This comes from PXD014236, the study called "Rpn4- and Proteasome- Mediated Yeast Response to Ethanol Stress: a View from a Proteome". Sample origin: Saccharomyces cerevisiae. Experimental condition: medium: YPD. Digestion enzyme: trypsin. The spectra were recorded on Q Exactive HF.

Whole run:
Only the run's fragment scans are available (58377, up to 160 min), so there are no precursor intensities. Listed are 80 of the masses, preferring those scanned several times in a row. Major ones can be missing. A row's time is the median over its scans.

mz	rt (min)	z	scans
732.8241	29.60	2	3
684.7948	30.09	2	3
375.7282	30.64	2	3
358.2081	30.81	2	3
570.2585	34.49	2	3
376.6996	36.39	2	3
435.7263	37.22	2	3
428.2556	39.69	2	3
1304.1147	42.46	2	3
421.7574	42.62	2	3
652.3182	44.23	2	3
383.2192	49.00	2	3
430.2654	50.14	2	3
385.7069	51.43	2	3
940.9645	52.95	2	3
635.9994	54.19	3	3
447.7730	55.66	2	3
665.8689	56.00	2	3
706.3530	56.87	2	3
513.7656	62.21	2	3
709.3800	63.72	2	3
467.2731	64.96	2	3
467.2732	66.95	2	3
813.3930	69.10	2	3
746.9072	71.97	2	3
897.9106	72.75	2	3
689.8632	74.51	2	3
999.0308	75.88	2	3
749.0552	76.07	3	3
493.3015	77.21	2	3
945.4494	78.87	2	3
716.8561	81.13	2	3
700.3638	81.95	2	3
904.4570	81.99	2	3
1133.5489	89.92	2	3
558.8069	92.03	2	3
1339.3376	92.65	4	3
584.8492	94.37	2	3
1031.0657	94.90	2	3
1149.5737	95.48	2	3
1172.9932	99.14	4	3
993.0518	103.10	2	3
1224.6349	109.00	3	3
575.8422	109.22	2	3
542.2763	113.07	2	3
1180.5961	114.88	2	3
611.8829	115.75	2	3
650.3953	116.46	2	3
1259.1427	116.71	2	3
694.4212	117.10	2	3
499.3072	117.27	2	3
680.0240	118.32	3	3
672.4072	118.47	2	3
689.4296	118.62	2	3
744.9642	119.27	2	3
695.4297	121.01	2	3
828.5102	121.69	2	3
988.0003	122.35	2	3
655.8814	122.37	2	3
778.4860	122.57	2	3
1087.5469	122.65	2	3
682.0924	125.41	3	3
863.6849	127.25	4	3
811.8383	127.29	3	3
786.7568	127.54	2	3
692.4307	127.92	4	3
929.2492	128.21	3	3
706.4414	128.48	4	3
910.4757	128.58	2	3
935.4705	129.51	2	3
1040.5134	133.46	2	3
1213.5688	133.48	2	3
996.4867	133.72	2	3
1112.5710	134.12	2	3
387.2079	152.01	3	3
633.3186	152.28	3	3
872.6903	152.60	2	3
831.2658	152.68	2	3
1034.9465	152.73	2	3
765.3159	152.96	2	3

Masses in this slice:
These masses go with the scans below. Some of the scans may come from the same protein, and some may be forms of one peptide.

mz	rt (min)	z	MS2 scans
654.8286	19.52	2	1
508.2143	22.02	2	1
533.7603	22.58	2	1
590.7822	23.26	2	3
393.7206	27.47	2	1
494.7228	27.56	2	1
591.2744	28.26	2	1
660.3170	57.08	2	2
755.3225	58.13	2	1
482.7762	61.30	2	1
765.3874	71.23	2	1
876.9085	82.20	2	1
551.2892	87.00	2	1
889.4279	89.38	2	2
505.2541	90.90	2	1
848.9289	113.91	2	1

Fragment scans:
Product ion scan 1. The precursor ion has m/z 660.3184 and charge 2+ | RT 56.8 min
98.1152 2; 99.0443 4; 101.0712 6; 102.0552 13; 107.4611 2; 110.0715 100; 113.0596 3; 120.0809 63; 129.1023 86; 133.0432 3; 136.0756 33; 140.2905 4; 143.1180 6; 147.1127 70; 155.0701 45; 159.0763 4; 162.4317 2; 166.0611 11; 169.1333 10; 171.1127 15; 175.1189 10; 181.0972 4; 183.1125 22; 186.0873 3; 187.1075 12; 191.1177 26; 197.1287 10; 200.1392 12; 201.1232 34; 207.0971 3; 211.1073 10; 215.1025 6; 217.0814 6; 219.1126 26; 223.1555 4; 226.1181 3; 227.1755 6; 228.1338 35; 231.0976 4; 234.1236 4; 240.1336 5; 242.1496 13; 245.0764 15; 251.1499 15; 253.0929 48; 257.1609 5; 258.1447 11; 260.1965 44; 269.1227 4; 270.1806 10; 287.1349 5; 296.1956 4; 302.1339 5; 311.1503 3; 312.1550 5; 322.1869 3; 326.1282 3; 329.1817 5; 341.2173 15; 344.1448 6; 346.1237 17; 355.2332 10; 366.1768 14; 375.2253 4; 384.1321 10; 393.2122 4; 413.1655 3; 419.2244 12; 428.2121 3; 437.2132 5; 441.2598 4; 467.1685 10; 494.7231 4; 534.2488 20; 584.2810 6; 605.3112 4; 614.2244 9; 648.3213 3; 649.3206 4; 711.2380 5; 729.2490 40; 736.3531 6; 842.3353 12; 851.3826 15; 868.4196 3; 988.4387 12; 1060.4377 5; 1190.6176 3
Annotated peaks: 102.0552 (imm. E), 110.0715 (imm. H), 120.0809 (imm. F), 129.1023 (y(1)-H2O+), 147.1127 (y(1)+), 191.1177 (a(2)+), 219.1126 (b(2)+), 260.1965 (y(2)+), 322.1869 (AIH internal), 346.1237 (TED internal), 366.1768 (IHD internal), 375.2253 (y(3)+), 384.1321 (HDM internal), 437.2132 (AIHD internal), 494.7231 (y(8)++), 584.2810 (b(5)+), 605.3112 (y(5)+), 736.3531 (y(6)+), 851.3826 (y(7)+), 988.4387 (y(8)+), 1060.4377 (b(9)+)
Top hit: FAIHDMTEDLK (confidence 99%)

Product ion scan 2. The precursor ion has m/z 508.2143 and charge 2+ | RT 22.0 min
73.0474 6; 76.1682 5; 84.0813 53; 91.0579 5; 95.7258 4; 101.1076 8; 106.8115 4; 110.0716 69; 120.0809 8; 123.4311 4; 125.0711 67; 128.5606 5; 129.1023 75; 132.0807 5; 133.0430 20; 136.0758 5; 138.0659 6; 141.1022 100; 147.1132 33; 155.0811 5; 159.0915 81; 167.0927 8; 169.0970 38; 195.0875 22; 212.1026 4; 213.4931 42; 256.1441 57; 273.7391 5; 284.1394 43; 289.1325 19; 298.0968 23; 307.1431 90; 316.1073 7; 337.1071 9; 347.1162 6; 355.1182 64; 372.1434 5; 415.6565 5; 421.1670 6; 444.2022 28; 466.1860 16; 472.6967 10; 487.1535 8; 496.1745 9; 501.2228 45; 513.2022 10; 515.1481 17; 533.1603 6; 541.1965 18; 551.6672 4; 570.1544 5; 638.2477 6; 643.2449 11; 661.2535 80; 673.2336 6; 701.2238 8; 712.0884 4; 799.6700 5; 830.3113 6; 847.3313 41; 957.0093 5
Annotated peaks: 84.0813 (imm. K-NH3), 101.1076 (imm. K), 110.0716 (imm. H), 129.1023 (y(1)-H2O+), 133.0430 (imm. C(cam)), 141.1022 (a(2)+), 147.1132 (y(1)+), 159.0915 (imm. W), 167.0927 (GH-CO internal), 169.0970 (b(2)+), 195.0875 (GH internal), 256.1441 (PW-CO internal), 284.1394 (PW internal), 289.1325 (y(2)-H2O+), 298.0968 (HC[Carbamidomethyl] internal), 307.1431 (y(2)+), 347.1162 (WC[Carbamidomethyl] internal), 355.1182 (C[Carbamidomethyl]GH internal), 415.6565 (y(6)-NH3++), 444.2022 (y(3)+), 472.6967 (y(7)++), 501.2228 (y(4)+), 515.1481 (C[Carbamidomethyl]GHC[Carbamidomethyl] internal), 541.1965 (WC[Carbamidomethyl]GH internal), 638.2477 (PWC[Carbamidomethyl]GH internal), 661.2535 (y(5)+), 830.3113 (y(6)-NH3+), 847.3313 (y(6)+)
Top hit: APWC[Carbamidomethyl]GHC[Carbamidomethyl]K (confidence 99%)

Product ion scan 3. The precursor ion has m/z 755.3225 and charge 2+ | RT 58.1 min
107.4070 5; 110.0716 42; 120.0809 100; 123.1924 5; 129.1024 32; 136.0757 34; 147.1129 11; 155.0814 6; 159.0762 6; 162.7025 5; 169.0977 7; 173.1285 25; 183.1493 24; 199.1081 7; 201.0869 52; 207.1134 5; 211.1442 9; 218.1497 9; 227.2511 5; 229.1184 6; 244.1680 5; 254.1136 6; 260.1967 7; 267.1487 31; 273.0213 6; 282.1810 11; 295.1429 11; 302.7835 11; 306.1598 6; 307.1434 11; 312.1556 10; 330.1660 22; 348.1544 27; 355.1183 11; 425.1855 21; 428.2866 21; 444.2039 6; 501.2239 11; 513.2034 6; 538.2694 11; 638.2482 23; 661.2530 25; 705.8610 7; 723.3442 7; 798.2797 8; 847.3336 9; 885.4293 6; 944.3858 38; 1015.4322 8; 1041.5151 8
Against scan 2, the neutral mass is about 494.22 Da heavier. Recurring here: scan 2's y(1)+, y(2)+, y(3)+, y(4)+, y(5)+ and y(6)+.
Annotated peaks: 110.0716 (imm. H), 120.0809 (imm. F), 129.1024 (y(1)-H2O+), 147.1129 (y(1)+), 169.0977 (AP internal), 201.0869 (b(2)+), 267.1487 (FF-CO internal), 295.1429 (FF internal), 307.1434 (y(2)+), 348.1544 (b(3)+), 355.1183 (C[Carbamidomethyl]GH internal), 444.2039 (y(3)+), 501.2239 (y(4)+), 638.2482 (PWC[Carbamidomethyl]GH internal), 661.2530 (y(5)+), 798.2797 (PWC[Carbamidomethyl]GHC[Carbamidomethyl] internal), 847.3336 (y(6)+), 944.3858 (y(7)+), 1015.4322 (y(8)+)
Top hit: AEFFAPWC[Carbamidomethyl]GHC[Carbamidomethyl]K (confidence 99%)

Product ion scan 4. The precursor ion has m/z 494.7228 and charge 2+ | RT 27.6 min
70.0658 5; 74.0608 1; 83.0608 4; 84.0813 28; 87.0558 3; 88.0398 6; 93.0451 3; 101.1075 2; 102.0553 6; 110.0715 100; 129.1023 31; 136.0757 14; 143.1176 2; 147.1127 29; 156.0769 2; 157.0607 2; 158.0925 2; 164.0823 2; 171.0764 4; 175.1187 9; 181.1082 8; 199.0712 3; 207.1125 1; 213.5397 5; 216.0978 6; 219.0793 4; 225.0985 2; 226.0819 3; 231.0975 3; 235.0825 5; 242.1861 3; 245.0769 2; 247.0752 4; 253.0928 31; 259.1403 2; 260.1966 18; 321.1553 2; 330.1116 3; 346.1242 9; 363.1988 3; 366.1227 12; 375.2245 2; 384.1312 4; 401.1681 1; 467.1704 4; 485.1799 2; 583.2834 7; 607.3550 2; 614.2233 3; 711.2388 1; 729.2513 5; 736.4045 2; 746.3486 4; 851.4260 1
Relative to scan 1, the neutral mass is about 331.19 Da lighter. Recurring here: that scan's y(1)+, y(2)+ and y(3)+. Shifted by that mass: scan 1's b(5)+ to 253.0928 (b(2)+ here), b(9)+ to 729.2513 (b(6)+ here).
Annotated peaks: 74.0608 (imm. T), 84.0813 (imm. K-NH3), 88.0398 (imm. D), 101.1075 (imm. K), 102.0553 (imm. E), 110.0715 (imm. H), 129.1023 (y(1)-H2O+), 147.1127 (y(1)+), 219.0793 (DM-CO internal), 225.0985 (a(2)+), 231.0975 (TE internal), 235.0825 (b(2)-H2O+), 242.1861 (y(2)-H2O+), 245.0769 (ED internal), 247.0752 (DM internal), 253.0928 (b(2)+), 260.1966 (y(2)+), 346.1242 (TED internal), 366.1227 (b(3)-H2O+), 375.2245 (y(3)+), 384.1312 (b(3)+), 467.1704 (b(4)-H2O+), 485.1799 (b(4)+), 614.2233 (b(5)+), 711.2388 (b(6)-H2O+), 729.2513 (b(6)+)
Top hit: HDMTEDLK (confidence 99%)

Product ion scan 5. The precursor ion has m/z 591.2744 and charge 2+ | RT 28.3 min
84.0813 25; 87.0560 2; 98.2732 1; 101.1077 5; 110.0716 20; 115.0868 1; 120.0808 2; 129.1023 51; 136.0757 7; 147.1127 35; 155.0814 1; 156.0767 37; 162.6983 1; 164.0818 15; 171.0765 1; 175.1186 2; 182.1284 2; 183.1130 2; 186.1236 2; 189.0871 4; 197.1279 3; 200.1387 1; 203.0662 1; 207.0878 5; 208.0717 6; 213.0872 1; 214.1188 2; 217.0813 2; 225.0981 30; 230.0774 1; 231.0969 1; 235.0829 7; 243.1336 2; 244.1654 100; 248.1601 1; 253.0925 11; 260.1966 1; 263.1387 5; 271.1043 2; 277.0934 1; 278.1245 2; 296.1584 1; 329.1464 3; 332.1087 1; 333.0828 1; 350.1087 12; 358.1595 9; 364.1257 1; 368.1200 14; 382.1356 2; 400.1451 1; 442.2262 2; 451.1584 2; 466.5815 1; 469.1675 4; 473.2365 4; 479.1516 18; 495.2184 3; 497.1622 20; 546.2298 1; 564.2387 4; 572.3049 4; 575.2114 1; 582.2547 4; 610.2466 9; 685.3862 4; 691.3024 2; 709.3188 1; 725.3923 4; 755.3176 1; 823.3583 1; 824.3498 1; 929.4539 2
Annotated peaks: 84.0813 (imm. K-NH3), 87.0560 (imm. N), 101.1077 (imm. K), 110.0716 (imm. H), 129.1023 (y(1)-H2O+), 147.1127 (y(1)+), 186.1236 (VN-CO internal), 213.0872 (DP internal), 214.1188 (VN internal), 225.0981 (a(2)+), 230.0774 (ND internal), 235.0829 (b(2)-H2O+), 243.1336 (EI internal), 244.1654 (y(2)+), 253.0925 (b(2)+), 329.1464 (VND internal), 350.1087 (b(3)-H2O+), 358.1595 (DEI internal), 364.1257 (HDE-H2O internal), 368.1200 (b(3)+), 382.1356 (HDE internal), 442.2262 (IVND internal), 469.1675 (a(4)+), 473.2365 (y(4)+), 479.1516 (b(4)-H2O+), 495.2184 (HDEI internal), 497.1622 (b(4)+), 572.3049 (y(5)+), 582.2547 (a(5)+), 610.2466 (b(5)+), 685.3862 (y(6)+), 691.3024 (b(6)-H2O+), 709.3188 (b(6)+), 823.3583 (b(7)+), 929.4539 (y(8)+)
Top hit: N[Deamidated]HDEIVNDPK (confidence 99%)

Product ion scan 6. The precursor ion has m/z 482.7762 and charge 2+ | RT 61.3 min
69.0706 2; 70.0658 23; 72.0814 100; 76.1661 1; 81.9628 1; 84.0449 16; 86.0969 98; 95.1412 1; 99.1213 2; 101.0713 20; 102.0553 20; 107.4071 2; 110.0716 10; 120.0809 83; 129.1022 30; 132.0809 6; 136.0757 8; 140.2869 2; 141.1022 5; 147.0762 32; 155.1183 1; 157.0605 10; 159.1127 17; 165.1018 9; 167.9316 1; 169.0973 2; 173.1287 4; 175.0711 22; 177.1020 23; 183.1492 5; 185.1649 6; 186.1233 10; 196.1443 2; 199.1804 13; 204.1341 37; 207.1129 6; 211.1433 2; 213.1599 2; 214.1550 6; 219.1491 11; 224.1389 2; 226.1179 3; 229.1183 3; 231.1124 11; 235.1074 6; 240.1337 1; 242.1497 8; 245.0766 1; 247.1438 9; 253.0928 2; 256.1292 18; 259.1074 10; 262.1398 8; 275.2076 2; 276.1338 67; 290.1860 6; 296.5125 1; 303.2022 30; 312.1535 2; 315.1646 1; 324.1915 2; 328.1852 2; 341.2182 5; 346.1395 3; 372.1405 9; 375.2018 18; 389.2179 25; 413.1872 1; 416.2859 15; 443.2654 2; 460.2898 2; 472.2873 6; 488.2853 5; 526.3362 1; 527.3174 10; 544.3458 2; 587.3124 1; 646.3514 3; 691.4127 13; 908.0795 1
Annotated peaks: 72.0814 (imm. V), 84.0449 (imm. Q-NH3), 86.0969 (imm. L/I), 101.0713 (imm. Q), 120.0809 (imm. F), 129.1022 (y(1)-H2O+), 147.0762 (a(2)+), 157.0605 (b(2)-H2O+), 175.0711 (b(2)+), 185.1649 (LV-CO internal), 186.1233 (y(2)-H2O+), 204.1341 (y(2)+), 213.1599 (LV internal), 214.1550 (QL-CO internal), 219.1491 (VF-CO internal), 242.1497 (QL internal), 247.1438 (VF internal), 256.1292 (b(3)-H2O+), 276.1338 (FQ internal), 303.2022 (y(3)+), 341.2182 (QLV internal), 375.2018 (VFQ internal), 389.2179 (FQL internal), 416.2859 (y(4)+), 488.2853 (VFQL internal), 527.3174 (y(5)-NH3+), 544.3458 (y(5)+), 691.4127 (y(6)+)
Top hit: SSVFQLVGK (confidence 99%)

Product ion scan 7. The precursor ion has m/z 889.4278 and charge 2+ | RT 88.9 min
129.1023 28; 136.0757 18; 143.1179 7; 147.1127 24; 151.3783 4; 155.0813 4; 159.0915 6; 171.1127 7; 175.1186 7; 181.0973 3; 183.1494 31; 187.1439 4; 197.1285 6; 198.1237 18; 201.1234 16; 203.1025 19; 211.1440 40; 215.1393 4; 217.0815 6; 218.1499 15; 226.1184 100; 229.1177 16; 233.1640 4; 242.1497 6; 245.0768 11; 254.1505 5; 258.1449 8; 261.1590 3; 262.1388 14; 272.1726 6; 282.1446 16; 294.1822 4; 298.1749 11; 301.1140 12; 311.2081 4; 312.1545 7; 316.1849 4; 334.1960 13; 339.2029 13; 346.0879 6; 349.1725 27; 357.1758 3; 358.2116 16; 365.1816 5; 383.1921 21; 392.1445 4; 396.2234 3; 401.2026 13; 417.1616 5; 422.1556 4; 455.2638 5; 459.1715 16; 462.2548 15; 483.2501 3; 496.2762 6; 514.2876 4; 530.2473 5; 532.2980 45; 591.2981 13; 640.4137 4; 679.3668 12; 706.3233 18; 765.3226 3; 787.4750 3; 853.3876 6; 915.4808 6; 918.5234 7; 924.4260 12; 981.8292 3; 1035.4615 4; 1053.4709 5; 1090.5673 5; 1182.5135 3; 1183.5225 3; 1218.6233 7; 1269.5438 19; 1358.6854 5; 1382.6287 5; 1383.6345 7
Annotated peaks: 129.1023 (y(1)-H2O+), 143.1179 (a(2)+), 147.1127 (y(1)+), 171.1127 (b(2)+), 262.1388 (y(2)+), 339.2029 (LPQ internal), 349.1725 (y(3)+), 392.1445 (FDE internal), 396.2234 (b(4)+), 417.1616 (SEEA internal), 462.2548 (y(4)+), 591.2981 (y(5)+), 706.3233 (y(6)+), 853.3876 (y(7)+), 924.4260 (y(8)+), 1035.4615 (y(9)-H2O+), 1053.4709 (y(9)+), 1182.5135 (y(10)+), 1183.5225 (y(10)+ isotope), 1269.5438 (y(11)+), 1382.6287 (y(12)+), 1383.6345 (y(12)+ isotope)
Top hit: GLPQLSEEAFDELSDK (confidence 99%)

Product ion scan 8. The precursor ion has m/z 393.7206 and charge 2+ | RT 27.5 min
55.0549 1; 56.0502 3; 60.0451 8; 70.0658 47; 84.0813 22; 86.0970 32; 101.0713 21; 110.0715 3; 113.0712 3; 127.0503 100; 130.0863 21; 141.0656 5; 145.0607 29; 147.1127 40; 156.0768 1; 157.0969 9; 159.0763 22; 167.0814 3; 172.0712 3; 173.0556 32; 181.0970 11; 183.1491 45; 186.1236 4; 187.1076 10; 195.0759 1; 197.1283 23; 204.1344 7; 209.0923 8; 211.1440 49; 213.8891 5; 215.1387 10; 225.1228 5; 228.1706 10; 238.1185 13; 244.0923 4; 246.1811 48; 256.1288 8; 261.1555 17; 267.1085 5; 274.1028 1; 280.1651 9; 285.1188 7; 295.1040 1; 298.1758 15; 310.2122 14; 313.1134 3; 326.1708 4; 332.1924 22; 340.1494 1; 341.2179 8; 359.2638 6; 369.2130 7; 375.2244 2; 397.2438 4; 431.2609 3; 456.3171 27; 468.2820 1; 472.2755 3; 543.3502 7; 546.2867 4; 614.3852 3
Annotated peaks: 60.0451 (imm. S), 70.0658 (imm. P), 84.0813 (imm. K-NH3), 86.0970 (imm. L/I), 130.0863 (y(1)-NH3+), 145.0607 (a(2)+), 147.1127 (y(1)+), 173.0556 (b(2)+), 228.1706 (y(2)-H2O+), 238.1185 (ASP-H2O internal), 244.0923 (b(3)+), 246.1811 (y(2)+), 256.1288 (ASP internal), 274.1028 (DAS internal), 280.1651 (SPI-H2O internal), 298.1758 (SPI internal), 310.2122 (PIV internal), 313.1134 (b(4)-H2O+), 359.2638 (y(3)+), 369.2130 (ASPI internal), 397.2438 (SPIV internal), 456.3171 (y(4)+), 543.3502 (y(5)+), 614.3852 (y(6)+)
Top hit: GDASPIVK (confidence 99%)

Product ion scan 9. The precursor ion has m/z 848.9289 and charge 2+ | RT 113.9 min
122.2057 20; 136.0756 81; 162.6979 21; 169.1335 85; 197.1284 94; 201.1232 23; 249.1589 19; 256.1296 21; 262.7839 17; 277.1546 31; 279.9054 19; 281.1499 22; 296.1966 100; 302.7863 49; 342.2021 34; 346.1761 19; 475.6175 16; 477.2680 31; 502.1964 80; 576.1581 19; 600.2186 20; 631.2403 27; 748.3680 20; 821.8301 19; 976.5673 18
Annotated peaks: 136.0756 (imm. Y), 201.1232 (b(2)+), 256.1296 (PSA internal), 281.1499 (y(2)+), 296.1966 (b(3)-H2O+), 477.2680 (b(4)+), 502.1964 (PSAMD internal), 631.2403 (PSAMDE internal)
Top hit: LSIYLPSAMDEPVVY (confidence 60%)

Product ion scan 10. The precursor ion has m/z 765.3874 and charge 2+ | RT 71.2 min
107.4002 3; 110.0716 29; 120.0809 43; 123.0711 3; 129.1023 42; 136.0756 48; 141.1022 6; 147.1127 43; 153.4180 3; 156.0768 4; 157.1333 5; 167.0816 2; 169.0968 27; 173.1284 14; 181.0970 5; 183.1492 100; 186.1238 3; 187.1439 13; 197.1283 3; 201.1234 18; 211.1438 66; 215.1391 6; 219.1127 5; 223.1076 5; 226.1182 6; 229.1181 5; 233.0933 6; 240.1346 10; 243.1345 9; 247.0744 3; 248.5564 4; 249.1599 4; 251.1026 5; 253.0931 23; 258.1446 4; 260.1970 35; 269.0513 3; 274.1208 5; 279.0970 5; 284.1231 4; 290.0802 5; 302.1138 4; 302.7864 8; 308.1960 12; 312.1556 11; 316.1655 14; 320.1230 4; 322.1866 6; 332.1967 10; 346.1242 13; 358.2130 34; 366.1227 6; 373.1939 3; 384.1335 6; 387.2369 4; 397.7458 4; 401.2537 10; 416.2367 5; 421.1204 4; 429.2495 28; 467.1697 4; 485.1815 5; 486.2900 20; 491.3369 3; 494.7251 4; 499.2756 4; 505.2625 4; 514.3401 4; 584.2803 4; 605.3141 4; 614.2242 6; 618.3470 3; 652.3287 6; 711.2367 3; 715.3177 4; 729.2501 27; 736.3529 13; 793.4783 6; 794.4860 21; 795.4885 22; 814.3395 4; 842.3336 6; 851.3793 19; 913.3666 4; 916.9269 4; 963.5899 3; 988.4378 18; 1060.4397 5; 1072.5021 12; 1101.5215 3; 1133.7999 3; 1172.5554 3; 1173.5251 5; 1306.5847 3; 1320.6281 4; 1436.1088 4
Compared with scan 1, the neutral mass is about 210.14 Da heavier. The peaks in common include that scan's y(1)+, y(2)+, y(5)+, y(6)+, y(7)+, y(8)+ and y(8)++. Moved by the same mass: scan 1's b(2)+ to 429.2495 (b(4)+ here).
Annotated peaks: 110.0716 (imm. H), 120.0809 (imm. F), 129.1023 (y(1)-H2O+), 147.1127 (y(1)+), 183.1492 (a(2)+), 201.1234 (DL-CO internal), 211.1438 (b(2)+), 219.1127 (FA internal), 229.1181 (DL internal), 233.0933 (MT internal), 247.0744 (DM internal), 253.0931 (HD internal), 260.1970 (y(2)+), 322.1866 (AIH internal), 332.1967 (LFA internal), 346.1242 (TED internal), 358.2130 (b(3)+), 384.1335 (HDM internal), 401.2537 (a(4)+), 429.2495 (b(4)+), 485.1815 (HDMT internal), 494.7251 (y(8)++), 605.3141 (y(5)+), 736.3529 (y(6)+), 851.3793 (y(7)+), 988.4378 (y(8)+), 1101.5215 (y(9)+), 1172.5554 (y(10)+)
Top hit: PLFAIHDMTEDLK (confidence 99%)

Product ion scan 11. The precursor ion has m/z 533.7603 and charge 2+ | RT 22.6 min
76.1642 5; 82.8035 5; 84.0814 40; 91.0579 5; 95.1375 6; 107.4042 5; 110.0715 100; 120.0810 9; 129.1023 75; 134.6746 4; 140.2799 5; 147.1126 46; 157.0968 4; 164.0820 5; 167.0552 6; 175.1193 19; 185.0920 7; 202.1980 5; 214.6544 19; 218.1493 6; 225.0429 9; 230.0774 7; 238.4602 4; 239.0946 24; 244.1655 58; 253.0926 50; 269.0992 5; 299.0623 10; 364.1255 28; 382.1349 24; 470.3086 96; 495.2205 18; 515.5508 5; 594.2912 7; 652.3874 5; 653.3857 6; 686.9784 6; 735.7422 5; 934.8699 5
Compared with scan 5, this peptide measures about 115.03 Da lighter. Shared peaks include scan 5's y(1)+ and y(2)+. Moved by the same mass: scan 5's b(3)+ to 253.0926 (b(2)+ here), b(4)+ to 382.1349 (b(3)+ here), b(5)+ to 495.2205 (b(4)+ here), b(6)+ to 594.2912 (b(5)+ here).
Annotated peaks: 84.0814 (imm. K-NH3), 110.0715 (imm. H), 129.1023 (y(1)-H2O+), 147.1126 (y(1)+), 230.0774 (ND internal), 244.1655 (y(2)+), 253.0926 (b(2)+), 364.1255 (b(3)-H2O+), 382.1349 (b(3)+), 495.2205 (b(4)+), 594.2912 (b(5)+)
Top hit: HDEIVNDPK (confidence 99%)

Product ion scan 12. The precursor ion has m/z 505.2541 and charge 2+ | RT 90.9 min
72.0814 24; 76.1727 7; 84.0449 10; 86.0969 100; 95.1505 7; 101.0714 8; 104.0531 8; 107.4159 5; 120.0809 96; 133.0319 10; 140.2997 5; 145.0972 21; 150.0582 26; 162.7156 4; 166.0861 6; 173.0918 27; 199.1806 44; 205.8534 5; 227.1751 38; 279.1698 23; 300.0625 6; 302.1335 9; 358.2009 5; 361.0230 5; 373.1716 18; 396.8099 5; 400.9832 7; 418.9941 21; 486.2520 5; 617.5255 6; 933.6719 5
Annotated peaks: 72.0814 (imm. V), 84.0449 (imm. E-H2O), 86.0969 (imm. L/I), 101.0714 (imm. Q), 104.0531 (imm. M), 120.0809 (imm. F), 145.0972 (a(2)+), 150.0582 (y(1)+), 173.0918 (b(2)+), 302.1335 (b(3)+), 373.1716 (b(4)+), 486.2520 (b(5)+)
Top hit: TAEAIVQFM (confidence 98%)

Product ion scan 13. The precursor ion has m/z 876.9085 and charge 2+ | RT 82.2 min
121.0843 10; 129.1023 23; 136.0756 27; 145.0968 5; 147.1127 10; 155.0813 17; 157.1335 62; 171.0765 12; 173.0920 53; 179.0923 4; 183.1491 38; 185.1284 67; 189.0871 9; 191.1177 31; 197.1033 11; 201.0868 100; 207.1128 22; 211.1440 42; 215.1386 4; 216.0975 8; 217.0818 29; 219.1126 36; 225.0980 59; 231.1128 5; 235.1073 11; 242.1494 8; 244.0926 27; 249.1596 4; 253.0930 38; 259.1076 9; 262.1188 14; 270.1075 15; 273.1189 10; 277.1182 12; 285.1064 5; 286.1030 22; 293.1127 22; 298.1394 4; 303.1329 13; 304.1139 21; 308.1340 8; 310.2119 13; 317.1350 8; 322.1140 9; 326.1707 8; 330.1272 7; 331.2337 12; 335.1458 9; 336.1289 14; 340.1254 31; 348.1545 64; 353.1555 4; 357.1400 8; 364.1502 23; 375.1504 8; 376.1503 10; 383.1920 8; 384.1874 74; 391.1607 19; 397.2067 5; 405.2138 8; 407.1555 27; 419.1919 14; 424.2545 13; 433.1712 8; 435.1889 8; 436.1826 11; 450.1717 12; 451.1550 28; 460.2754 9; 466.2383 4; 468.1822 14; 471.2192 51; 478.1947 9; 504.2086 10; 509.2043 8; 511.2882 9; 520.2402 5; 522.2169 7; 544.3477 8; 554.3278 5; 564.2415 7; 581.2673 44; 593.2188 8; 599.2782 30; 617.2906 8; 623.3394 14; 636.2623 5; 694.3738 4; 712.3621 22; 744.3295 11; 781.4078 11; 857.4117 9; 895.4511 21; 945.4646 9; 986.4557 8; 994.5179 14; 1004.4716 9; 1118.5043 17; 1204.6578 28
Annotated peaks: 136.0756 (imm. Y), 157.1335 (a(2)+), 185.1284 (b(2)+), 286.1030 (TDS-H2O internal), 304.1139 (TDS internal), 322.1140 (SHD-H2O internal), 335.1458 (QSH-H2O internal), 340.1254 (SHD internal), 353.1555 (QSH internal), 375.1504 (ATDS internal), 383.1920 (b(4)-H2O+), 384.1874 (y(3)+), 391.1607 (FNE internal), 405.2138 (YIQ internal), 407.1555 (NEY internal), 466.2383 (IQSH internal), 468.1822 (QSHD internal), 471.2192 (y(4)+), 478.1947 (SFNE internal), 520.2402 (NEYI internal), 581.2673 (y(5)-H2O+), 599.2782 (y(5)+), 617.2906 (b(6)-H2O+), 712.3621 (y(6)+), 857.4117 (y(7)-H2O+), 986.4557 (y(8)-H2O+), 1004.4716 (y(8)+), 1118.5043 (y(9)+)
Top hit: LATDSFNEYIQSHDL (confidence 99%)

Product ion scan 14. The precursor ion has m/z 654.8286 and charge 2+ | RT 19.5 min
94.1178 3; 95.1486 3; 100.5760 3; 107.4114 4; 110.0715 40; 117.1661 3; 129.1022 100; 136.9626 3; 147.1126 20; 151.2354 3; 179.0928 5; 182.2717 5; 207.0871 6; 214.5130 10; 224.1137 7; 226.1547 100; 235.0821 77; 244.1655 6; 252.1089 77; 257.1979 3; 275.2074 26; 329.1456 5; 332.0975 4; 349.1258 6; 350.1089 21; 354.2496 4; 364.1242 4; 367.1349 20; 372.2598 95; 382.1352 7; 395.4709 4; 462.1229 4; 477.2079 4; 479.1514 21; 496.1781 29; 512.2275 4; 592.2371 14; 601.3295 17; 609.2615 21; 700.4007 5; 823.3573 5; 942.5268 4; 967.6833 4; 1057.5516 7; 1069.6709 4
Annotated peaks: 110.0715 (imm. H), 129.1022 (y(1)-H2O+), 147.1126 (y(1)+), 224.1137 (a(2)+), 226.1547 (PK internal), 235.0821 (b(2)-NH3+), 252.1089 (b(2)+), 257.1979 (y(2)-H2O+), 275.2074 (y(2)+), 329.1456 (VND internal), 349.1258 (b(3)-H2O+), 350.1089 (b(3)-NH3+), 354.2496 (y(3)-H2O+), 364.1242 (HDE-H2O internal), 367.1349 (b(3)+), 372.2598 (y(3)+), 382.1352 (HDE internal), 479.1514 (b(4)-NH3+), 496.1781 (b(4)+), 592.2371 (b(5)-NH3+), 601.3295 (y(5)+), 609.2615 (b(5)+), 700.4007 (y(6)+), 942.5268 (y(8)+), 1057.5516 (y(9)+)
Top hit: NHDEIVNDPKK (confidence 99%)

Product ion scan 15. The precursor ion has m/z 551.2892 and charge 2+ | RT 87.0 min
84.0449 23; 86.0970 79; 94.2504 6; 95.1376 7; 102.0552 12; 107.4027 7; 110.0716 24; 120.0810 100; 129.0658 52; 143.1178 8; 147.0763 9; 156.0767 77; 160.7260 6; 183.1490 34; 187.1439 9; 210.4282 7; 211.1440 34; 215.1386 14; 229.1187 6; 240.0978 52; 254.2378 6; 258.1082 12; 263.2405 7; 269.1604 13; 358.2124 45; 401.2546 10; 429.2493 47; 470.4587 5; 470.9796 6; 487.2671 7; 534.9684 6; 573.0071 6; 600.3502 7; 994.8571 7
Annotated peaks: 84.0449 (imm. E-H2O), 86.0970 (imm. L/I), 102.0552 (a(1)+), 110.0716 (imm. H), 120.0810 (imm. F), 156.0767 (y(1)+), 183.1490 (PL-CO internal), 211.1440 (PL internal), 240.0978 (b(2)-H2O+), 258.1082 (b(2)+), 269.1604 (y(2)+), 358.2124 (FPL internal), 429.2493 (PLFA internal), 487.2671 (y(4)+), 600.3502 (y(5)+)
Top hit: EQFPLFAIH (confidence 99%)

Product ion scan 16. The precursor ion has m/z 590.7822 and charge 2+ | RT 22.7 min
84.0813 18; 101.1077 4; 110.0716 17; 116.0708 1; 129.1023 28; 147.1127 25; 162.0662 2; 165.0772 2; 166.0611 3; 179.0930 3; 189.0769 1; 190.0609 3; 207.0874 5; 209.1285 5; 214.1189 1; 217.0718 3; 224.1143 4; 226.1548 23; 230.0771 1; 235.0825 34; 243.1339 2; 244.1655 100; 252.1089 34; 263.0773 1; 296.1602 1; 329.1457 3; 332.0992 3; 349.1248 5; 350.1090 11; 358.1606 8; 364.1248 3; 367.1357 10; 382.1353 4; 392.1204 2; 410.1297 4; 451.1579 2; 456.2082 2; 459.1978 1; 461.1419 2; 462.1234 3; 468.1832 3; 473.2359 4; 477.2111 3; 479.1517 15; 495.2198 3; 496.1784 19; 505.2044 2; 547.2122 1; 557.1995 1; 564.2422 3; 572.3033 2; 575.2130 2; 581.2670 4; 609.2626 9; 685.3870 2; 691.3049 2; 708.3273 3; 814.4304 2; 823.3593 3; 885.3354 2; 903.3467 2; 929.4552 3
Compared with scan 5, this peptide measures about 0.98 Da lighter. The peaks in common include scan 5's y(1)+, y(2)+, y(4)+, y(5)+, y(6)+ and y(8)+. Moved by the same mass: that scan's b(2)+ to 252.1089, b(3)+ to 367.1357, b(4)+ to 496.1784, b(5)+ to 609.2626, b(6)+ to 708.3273.
Annotated peaks: 84.0813 (imm. K-NH3), 101.1077 (imm. K), 110.0716 (imm. H), 129.1023 (y(1)-H2O+), 147.1127 (y(1)+), 214.1189 (VN internal), 224.1143 (a(2)+), 226.1548 (y(2)-H2O+), 230.0771 (ND internal), 235.0825 (b(2)-NH3+), 243.1339 (EI internal), 244.1655 (y(2)+), 252.1089 (b(2)+), 329.1457 (VND internal), 349.1248 (b(3)-H2O+), 350.1090 (b(3)-NH3+), 358.1606 (DEI internal), 364.1248 (HDE-H2O internal), 367.1357 (b(3)+), 382.1353 (HDE internal), 456.2082 (y(4)-NH3+), 468.1832 (a(4)+), 473.2359 (y(4)+), 479.1517 (b(4)-NH3+), 495.2198 (HDEI internal), 496.1784 (b(4)+), 572.3033 (y(5)+), 581.2670 (a(5)+), 609.2626 (b(5)+), 685.3870 (y(6)+), 691.3049 (b(6)-NH3+), 708.3273 (b(6)+), 814.4304 (y(7)+), 929.4552 (y(8)+)
Top hit: NHDEIVNDPK (confidence 99%)

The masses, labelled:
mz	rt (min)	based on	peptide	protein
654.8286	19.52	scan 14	NHDEIVNDPKK	PDI1
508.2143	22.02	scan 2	APWC[Carbamidomethyl]GHC[Carbamidomethyl]K	PDI1 (or a close relative)
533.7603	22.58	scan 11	HDEIVNDPK	PDI1
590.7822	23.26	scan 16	NHDEIVNDPK	PDI1
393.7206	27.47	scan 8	GDASPIVK	PDI1
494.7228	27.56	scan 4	HDMTEDLK	PDI1
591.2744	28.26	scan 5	N[Deamidated]HDEIVNDPK	PDI1
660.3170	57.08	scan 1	FAIHDMTEDLK	PDI1
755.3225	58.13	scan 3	AEFFAPWC[Carbamidomethyl]GHC[Carbamidomethyl]K	PDI1
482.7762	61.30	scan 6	SSVFQLVGK	PDI1
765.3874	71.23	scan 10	PLFAIHDMTEDLK	PDI1
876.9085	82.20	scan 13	LATDSFNEYIQSHDL	PDI1
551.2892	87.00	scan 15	EQFPLFAIH	PDI1 (or a close relative)
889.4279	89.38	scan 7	GLPQLSEEAFDELSDK	PDI1
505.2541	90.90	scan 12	TAEAIVQFM	PDI1
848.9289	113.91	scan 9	LSIYLPSAMDEPVVY (uncertain)	PDI1, if the peptide is right

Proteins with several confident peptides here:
- Scans 1, 2, 3, 4, 5, 6, 7, 8, 10, 11, 12, 13, 14, 15 and 16: 14 peptides of Protein disulfide-isomerase (PDI1, P17967). These scans cover residues 37-51, 54-65, 127-135, 309-324, 326-341, 359-366 and 376-395 of its 522 residues. 2 of the peptides could also come from a close relative. Scan 9 may belong here too.